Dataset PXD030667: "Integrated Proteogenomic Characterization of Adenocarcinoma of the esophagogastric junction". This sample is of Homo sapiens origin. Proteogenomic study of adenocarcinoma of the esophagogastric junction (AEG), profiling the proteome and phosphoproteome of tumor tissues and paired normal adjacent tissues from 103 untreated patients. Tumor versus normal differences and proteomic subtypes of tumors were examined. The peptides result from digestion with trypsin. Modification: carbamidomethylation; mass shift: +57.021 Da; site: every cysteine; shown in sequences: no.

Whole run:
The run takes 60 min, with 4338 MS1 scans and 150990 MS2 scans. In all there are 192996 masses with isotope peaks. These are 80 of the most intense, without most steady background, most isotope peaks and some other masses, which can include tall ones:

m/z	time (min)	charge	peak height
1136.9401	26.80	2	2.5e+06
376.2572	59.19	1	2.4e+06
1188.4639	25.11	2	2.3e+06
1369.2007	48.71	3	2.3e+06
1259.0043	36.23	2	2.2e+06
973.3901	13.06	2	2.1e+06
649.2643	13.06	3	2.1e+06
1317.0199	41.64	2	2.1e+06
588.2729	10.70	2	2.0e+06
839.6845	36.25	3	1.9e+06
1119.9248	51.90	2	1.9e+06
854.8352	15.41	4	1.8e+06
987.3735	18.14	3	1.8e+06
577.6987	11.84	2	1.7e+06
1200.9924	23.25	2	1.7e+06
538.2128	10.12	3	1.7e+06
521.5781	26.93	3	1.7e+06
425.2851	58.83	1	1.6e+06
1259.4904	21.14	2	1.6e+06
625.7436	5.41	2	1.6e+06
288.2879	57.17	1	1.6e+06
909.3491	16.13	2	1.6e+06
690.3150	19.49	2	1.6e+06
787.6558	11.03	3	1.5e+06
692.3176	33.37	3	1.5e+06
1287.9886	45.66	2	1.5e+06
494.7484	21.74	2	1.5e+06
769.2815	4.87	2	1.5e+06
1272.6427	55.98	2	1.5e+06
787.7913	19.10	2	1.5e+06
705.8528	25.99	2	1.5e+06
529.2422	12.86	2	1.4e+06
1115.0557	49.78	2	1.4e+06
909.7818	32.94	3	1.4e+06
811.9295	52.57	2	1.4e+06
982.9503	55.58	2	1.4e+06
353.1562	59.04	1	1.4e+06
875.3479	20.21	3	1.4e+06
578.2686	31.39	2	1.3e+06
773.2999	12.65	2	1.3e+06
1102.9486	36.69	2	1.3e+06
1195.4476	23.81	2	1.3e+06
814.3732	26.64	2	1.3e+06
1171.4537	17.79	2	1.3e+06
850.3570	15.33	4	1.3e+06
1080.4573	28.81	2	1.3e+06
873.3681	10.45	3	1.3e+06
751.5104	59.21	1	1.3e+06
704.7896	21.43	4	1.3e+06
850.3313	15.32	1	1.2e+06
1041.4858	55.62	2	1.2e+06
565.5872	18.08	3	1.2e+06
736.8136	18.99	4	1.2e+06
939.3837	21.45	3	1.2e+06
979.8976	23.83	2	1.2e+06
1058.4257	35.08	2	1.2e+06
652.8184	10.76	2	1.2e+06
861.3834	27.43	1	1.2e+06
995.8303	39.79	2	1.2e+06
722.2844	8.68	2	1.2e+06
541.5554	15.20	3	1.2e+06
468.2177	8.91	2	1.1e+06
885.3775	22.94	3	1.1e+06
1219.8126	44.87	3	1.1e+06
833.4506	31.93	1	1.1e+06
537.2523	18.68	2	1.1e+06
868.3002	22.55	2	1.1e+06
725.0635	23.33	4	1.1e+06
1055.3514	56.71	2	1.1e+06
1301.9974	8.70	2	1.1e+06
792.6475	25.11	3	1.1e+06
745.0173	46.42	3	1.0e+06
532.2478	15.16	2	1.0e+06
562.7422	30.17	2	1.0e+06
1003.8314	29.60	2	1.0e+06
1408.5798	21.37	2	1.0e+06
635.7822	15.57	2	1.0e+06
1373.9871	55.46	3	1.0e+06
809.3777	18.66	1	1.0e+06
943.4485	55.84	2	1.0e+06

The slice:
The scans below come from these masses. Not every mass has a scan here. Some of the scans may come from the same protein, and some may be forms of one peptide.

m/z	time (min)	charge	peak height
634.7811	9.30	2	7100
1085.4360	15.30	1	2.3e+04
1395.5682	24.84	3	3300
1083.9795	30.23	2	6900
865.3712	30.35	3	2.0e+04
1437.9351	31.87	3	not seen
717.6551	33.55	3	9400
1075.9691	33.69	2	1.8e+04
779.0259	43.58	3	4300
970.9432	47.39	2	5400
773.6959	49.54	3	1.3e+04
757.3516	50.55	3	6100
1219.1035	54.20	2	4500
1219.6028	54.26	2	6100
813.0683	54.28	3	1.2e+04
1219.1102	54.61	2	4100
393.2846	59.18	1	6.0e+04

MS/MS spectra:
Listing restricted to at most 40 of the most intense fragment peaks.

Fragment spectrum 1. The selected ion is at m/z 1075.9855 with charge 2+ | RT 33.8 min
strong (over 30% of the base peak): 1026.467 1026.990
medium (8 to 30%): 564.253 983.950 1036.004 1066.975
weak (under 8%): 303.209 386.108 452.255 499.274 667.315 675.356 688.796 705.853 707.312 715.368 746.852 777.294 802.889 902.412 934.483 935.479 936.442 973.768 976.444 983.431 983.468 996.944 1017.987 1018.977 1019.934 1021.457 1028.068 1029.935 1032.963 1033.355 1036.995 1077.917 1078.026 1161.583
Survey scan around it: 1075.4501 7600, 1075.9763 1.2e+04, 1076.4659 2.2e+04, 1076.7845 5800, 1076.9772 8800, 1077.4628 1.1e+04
Peptide: SPTEPMPPRGS(ph)LTGVQTCR - 0.60 / S(ph)PTEPMPPRGSLTGVQTCR - 0.15 / SPT(ph)EPMPPRGSLTGVQTCR - 0.05
Same sequence; the site is what is uncertain.
Ion assignments under the best match: y4 = 564.253, y13-H3PO4 2+ = 705.853, b13-H2O 2+ = 707.312, y8 = 934.483, y8 M+1 = 935.479, b9-NH3 = 976.444, y18-H3PO4 2+ = 983.468, y17 2+ = 983.950, precursor-H3PO4 2+ = 1026.990, precursor-H2O 2+ = 1066.975

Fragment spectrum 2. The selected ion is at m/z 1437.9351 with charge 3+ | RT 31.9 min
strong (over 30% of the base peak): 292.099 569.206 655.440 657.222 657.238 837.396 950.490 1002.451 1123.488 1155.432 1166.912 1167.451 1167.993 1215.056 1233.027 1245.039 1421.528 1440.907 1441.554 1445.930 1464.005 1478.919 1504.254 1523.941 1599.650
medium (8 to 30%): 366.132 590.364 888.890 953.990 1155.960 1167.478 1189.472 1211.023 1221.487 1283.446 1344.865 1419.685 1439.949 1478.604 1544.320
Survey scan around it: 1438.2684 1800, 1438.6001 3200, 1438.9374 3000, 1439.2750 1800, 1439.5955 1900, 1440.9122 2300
Peptide: no confident match

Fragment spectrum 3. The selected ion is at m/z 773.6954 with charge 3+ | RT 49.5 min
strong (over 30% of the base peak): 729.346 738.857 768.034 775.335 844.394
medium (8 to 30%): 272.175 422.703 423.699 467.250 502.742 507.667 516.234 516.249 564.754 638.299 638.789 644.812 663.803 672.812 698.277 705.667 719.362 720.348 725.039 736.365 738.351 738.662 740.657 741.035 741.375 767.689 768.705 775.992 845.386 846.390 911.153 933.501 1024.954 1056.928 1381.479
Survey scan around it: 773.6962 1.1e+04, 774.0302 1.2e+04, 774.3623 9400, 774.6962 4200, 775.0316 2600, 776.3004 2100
Peptide: ELTNRHS(ph)LPFSLPSQMEPR - 0.45 / ELT(ph)NRHSLPFSLPSQMEPR - 0.20
Same sequence; the site is what is uncertain.
Ion assignments under the best match: y2 = 272.175, y7 2+ = 422.703, b8-H3PO4 2+ = 467.250, b8 2+ = 516.234, b9 2+ = 564.754, b10 2+ = 638.299, y11 2+ = 644.812, b11-H2O 2+ = 672.812, y6-H2O = 729.346, b12 2+ = 738.351, precursor-H3PO4 3+ = 741.035, precursor-H2O 3+ = 767.689, precursor-NH3 3+ = 768.034, y7 = 844.394, b8-H3PO4 = 933.501

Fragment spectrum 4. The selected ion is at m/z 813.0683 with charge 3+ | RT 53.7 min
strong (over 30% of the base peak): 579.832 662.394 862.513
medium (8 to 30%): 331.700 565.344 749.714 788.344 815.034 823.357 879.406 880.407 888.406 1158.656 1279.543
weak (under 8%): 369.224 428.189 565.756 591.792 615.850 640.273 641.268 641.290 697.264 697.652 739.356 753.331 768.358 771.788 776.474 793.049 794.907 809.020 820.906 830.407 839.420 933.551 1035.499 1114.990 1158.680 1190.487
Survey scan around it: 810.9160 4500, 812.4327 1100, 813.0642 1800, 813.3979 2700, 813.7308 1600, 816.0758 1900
Peptide: VERPPS(ph)PFSMAPQASLPPVPPR - 0.70 / VERPPSPFS(ph)MAPQASLPPVPPR - 0.20
Same sequence; the site is what is uncertain.
Ion assignments under the best match: y6 2+ = 331.700, y3 = 369.224, y5 = 565.344, y11 2+ = 579.832, b11 2+ = 640.273, y6 = 662.394, b14-H3PO4 2+ = 739.356, b14 2+ = 788.344, b15-NH3 2+ = 823.357, b16-H3PO4 2+ = 839.420, y8 = 862.513, b16-H2O 2+ = 879.406, b16 2+ = 888.406, y9 = 933.551, y11 = 1158.656, b10-H2O = 1190.487, b11 = 1279.543

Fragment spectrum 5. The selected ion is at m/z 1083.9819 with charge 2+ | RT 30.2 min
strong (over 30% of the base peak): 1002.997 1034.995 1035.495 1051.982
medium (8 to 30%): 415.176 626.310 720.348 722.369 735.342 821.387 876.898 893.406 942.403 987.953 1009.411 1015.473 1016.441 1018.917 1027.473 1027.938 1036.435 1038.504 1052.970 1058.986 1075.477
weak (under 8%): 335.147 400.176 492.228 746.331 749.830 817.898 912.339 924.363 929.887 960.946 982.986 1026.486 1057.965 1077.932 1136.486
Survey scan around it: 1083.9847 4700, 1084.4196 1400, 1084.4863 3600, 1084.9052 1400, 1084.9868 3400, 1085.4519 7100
Peptide: SPTEPM(ox)PPRGS(ph)LTGVQTCR - 0.50 / S(ph)PTEPM(ox)PPRGSLTGVQTCR - 0.05
Same sequence; the site is what is uncertain.
Ion assignments under the best match: y2 = 335.147, b4 = 415.176, y6 = 720.348, y13-NH3 2+ = 746.331, y7 = 821.387, y15 2+ = 876.898, precursor-H3PO4 2+ = 1034.995, precursor-CH4SO 2+ = 1051.982, precursor-NH3 2+ = 1075.477

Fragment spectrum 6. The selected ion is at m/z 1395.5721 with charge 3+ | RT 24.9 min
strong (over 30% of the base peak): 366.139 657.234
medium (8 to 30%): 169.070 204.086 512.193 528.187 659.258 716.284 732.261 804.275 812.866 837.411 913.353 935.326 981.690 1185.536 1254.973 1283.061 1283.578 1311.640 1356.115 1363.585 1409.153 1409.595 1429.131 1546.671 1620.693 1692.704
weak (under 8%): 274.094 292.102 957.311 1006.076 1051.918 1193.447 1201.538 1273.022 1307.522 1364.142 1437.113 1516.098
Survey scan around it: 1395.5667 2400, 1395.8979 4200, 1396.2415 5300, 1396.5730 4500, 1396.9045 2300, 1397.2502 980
Peptide: no reliable match

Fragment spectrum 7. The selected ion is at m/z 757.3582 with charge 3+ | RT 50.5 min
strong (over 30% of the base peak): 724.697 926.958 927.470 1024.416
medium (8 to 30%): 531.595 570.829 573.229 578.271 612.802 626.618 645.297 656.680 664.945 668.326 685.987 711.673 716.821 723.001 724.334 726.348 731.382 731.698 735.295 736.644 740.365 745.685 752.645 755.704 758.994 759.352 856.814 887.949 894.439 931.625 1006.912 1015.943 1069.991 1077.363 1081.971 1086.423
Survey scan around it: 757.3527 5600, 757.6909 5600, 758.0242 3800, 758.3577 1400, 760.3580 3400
Peptide: HS(ph)LPFSLPSQMEPRPDVPR - 0.40 / HSLPFS(ph)LPSQMEPRPDVPR - 0.10 / HSLPFSLPS(ph)QMEPRPDVPR - 0.10
Same sequence; the site is what is uncertain.
Ion assignments under the best match: y10 2+ = 612.802, precursor-H3PO4 3+ = 724.697, y16 2+ = 926.958

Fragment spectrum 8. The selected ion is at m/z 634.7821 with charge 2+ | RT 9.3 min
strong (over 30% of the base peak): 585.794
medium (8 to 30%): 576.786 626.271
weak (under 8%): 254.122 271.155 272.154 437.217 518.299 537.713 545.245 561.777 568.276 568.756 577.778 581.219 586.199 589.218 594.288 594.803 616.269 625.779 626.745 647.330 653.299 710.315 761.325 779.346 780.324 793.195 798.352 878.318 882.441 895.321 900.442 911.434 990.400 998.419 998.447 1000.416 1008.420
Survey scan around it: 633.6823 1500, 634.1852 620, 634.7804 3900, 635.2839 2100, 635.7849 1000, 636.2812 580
Peptide: NRPS(ph)SEGSINK - 0.50 / NRPSS(ph)EGSINK - 0.50
Same sequence; the site is what is uncertain.
Ion assignments under the best match: b2-NH3 = 254.122, b2 = 271.155, b4-H3PO4 = 437.217, y5 = 518.299, y10-H2O 2+ = 568.756, precursor-H3PO4 2+ = 585.794, precursor-H2O 2+ = 625.779, precursor-NH3 2+ = 626.271, y6 = 647.330, b6-H3PO4 = 653.299, b7-H3PO4 = 710.315, b8-NH3 = 878.318, b8 = 895.321, y9-H3PO4 = 900.442, b9-H2O = 990.400, y9 = 998.419, b9 = 1008.420

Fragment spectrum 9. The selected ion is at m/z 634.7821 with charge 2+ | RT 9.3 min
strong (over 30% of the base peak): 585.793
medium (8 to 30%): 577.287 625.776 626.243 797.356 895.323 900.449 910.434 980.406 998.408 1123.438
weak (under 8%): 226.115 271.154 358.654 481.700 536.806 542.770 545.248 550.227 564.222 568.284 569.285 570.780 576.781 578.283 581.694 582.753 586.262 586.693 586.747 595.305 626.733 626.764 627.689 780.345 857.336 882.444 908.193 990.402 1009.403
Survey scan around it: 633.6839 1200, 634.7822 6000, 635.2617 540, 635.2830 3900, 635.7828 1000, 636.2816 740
Peptide: NRPS(ph)SEGSINK - 0.40 / NRPSS(ph)EGSINK - 0.30 / NRPSSEGS(ph)INK - 0.20
Same sequence; the site is what is uncertain.
Ion assignments under the best match: b2 = 271.154, precursor-H3PO4 2+ = 585.793, precursor-H2O 2+ = 625.776, b8-H3PO4 = 797.356, b8 = 895.323, y9-H3PO4 = 900.449, b9-H3PO4 = 910.434, y9-H2O = 980.406, b9-H2O = 990.402, y9 = 998.408

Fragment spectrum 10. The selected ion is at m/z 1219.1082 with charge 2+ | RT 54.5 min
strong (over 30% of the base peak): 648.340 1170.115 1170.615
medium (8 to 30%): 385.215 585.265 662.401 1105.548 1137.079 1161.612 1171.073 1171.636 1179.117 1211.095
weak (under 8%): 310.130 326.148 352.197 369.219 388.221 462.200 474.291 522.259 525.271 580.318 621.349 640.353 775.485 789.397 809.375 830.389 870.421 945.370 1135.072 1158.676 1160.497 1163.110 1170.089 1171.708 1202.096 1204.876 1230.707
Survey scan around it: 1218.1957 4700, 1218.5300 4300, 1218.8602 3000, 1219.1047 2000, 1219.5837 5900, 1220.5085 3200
Peptide: VERPPS(ph)PFSMAPQASLPPVPPR - 0.80 / VERPPSPFS(ph)MAPQASLPPVPPR - 0.10
Same sequence; the site is what is uncertain.
Ion assignments under the best match: y3-NH3 = 352.197, y3 = 369.219, b3 = 385.215, b6-H3PO4 = 648.340, y6 = 662.401, y7 = 775.485, y15-NH3 2+ = 789.397, y11 = 1158.676, precursor-H3PO4 2+ = 1170.115

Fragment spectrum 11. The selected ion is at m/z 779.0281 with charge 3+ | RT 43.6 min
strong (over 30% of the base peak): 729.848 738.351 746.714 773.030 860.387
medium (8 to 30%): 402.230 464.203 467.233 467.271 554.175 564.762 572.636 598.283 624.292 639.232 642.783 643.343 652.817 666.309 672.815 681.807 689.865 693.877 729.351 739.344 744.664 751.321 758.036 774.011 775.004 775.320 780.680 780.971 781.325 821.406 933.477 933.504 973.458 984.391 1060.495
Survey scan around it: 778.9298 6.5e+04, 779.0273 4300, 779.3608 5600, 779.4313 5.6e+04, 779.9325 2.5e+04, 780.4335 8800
Peptide: ELTNRHS(ph)LPFSLPSQM(ox)EPR - 0.50 / ELT(ph)NRHSLPFSLPSQM(ox)EPR - 0.35
Same sequence; the site is what is uncertain.
Ion assignments under the best match: b9 2+ = 564.762, y11 2+ = 652.817, b11-H2O 2+ = 672.815, b11 2+ = 681.807, b12-H2O 2+ = 729.351, b12-NH3 2+ = 729.848, b12 2+ = 738.351, precursor-H2O 3+ = 773.030, b14-H2O 2+ = 821.406, y7 = 860.387, b8-H3PO4 = 933.477, y8 = 973.458, y9 = 1060.495

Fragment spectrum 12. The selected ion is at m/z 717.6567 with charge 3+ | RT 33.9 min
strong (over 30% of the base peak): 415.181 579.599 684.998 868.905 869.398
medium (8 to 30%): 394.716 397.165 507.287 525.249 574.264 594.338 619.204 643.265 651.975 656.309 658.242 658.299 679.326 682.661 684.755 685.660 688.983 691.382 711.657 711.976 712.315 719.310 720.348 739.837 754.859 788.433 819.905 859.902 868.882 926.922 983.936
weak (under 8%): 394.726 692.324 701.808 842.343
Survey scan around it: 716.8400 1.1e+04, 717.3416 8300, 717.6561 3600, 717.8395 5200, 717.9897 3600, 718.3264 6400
Peptide: SPTEPMPPRGSLT(ph)GVQTCR - 0.30 / SPTEPMPPRGS(ph)LTGVQTCR - 0.25
Same sequence; the site is what is uncertain.
Ion assignments under the best match: b4-H2O = 397.165, b4 = 415.181, b6 = 643.265, precursor-H3PO4 3+ = 684.998, precursor-H2O 3+ = 711.657, precursor-NH3 3+ = 711.976, y6 = 720.348, y13 2+ = 754.859, y15-H3PO4 2+ = 819.905, y15-H2O 2+ = 859.902, y15 2+ = 868.905, y17 2+ = 983.936

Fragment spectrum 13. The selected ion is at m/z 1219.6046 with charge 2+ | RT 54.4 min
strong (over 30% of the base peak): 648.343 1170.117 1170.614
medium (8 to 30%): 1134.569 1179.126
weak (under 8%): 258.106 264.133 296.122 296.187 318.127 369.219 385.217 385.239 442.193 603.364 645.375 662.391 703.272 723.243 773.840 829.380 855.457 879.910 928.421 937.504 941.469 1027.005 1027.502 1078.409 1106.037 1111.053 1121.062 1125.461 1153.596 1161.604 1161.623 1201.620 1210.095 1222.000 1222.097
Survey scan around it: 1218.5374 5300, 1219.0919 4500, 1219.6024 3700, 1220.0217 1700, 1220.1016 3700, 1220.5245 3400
Peptide: unidentified

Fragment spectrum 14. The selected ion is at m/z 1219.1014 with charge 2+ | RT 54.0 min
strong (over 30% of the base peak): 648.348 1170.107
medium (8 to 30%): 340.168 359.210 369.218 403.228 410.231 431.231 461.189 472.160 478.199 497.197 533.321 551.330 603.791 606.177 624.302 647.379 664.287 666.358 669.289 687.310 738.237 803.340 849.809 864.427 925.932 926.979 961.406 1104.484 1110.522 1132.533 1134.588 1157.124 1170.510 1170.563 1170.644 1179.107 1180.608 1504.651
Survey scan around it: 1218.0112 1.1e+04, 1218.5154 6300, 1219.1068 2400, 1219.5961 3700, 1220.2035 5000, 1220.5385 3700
Peptide: VERPPS(ph)PFSMAPQASLPPVPPR - 0.25 / VERPPSPFS(ph)MAPQASLPPVPPR - 0.20 / VERPPSPFSMAPQAS(ph)LPPVPPR - 0.15
Same sequence; the site is what is uncertain.
Ion assignments under the best match: y3 = 369.218, b6-H3PO4 = 648.348, b10-H3PO4 = 1110.522, precursor-H3PO4 2+ = 1170.107, b13 = 1504.651

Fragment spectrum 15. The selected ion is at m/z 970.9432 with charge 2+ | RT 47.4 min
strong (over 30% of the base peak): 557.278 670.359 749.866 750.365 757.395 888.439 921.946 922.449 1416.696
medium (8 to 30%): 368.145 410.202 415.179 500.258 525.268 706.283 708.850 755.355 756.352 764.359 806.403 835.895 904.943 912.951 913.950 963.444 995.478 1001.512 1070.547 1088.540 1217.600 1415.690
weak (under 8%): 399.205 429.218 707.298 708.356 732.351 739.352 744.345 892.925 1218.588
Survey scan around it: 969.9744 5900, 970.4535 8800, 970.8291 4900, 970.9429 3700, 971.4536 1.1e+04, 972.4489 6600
Peptide: SGSLT(ph)PTESIMSLGTHSR - 0.98
Ion assignments: y3 = 399.205, int PTES = 415.179, y4 = 500.258, b6-H3PO4 = 525.268, y5 = 557.278, y6 = 670.359, b7-H2O = 706.283, y13 2+ = 708.356, y14-H3PO4 2+ = 749.866, y14-H3PO4 2+ M+1 = 750.365, b8-H3PO4 = 755.355, y7 = 757.395, y15-H3PO4 2+ = 806.403, y8 = 888.439, precursor-H3PO4 2+ = 921.946, precursor-H3PO4 2+ M+1 = 922.449, y9 = 1001.512, y10-H2O = 1070.547, y10 = 1088.540, y11 = 1217.600, y13 = 1415.690, y13 M+1 = 1416.696

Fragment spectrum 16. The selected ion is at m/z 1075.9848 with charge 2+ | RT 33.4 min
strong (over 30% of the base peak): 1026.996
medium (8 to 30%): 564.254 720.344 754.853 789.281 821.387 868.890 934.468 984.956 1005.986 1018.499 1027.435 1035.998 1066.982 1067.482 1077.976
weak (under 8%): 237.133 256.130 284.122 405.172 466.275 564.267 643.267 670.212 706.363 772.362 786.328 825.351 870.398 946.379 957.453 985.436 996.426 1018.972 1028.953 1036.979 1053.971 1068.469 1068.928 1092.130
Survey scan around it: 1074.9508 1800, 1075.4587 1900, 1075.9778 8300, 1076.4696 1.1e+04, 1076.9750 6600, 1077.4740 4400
Peptide: SPTEPMPPRGS(ph)LTGVQTCR - 0.90
Ion assignments: y4 = 564.254, b6 = 643.267, y6 = 720.344, y13 2+ = 754.853, y7 = 821.387, y15 2+ = 868.890, y8 = 934.468, precursor-H3PO4 2+ = 1026.996, precursor-H2O 2+ = 1066.982, precursor-NH3 2+ = 1067.482

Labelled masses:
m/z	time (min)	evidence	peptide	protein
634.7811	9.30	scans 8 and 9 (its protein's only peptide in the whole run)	NRPS(ph)SEGSINK (site uncertain)	CDC14A (rests on one peptide)
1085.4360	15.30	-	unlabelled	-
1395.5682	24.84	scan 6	unlabelled	-
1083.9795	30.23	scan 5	SPTEPM(ox)PPRGS(ph)LTGVQTCR (uncertain)	CD248, if the peptide is right
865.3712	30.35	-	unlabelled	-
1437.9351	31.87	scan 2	unlabelled	-
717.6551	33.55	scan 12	SPTEPMPPRGSLT(ph)GVQTCR (only a guess)	CD248, if the peptide is right
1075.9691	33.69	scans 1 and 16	SPTEPMPPRGS(ph)LTGVQTCR	CD248
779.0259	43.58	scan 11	ELTNRHS(ph)LPFSLPSQM(ox)EPR (only a guess)	CBL, if the peptide is right
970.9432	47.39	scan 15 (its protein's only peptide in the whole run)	SGSLT(ph)PTESIMSLGTHSR	TRAK1 (rests on one peptide)
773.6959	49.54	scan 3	ELTNRHS(ph)LPFSLPSQMEPR (only a guess)	CBL, if the peptide is right
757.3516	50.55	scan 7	HS(ph)LPFSLPSQMEPRPDVPR (only a guess)	CBL, if the peptide is right
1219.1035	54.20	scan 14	VERPPS(ph)PFSMAPQASLPPVPPR (only a guess)	CBL, if the peptide is right
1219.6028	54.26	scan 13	unlabelled	-
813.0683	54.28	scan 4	VERPPS(ph)PFSMAPQASLPPVPPR (site uncertain)	CBL
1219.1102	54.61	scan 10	VERPPS(ph)PFSMAPQASLPPVPPR (site uncertain)	CBL
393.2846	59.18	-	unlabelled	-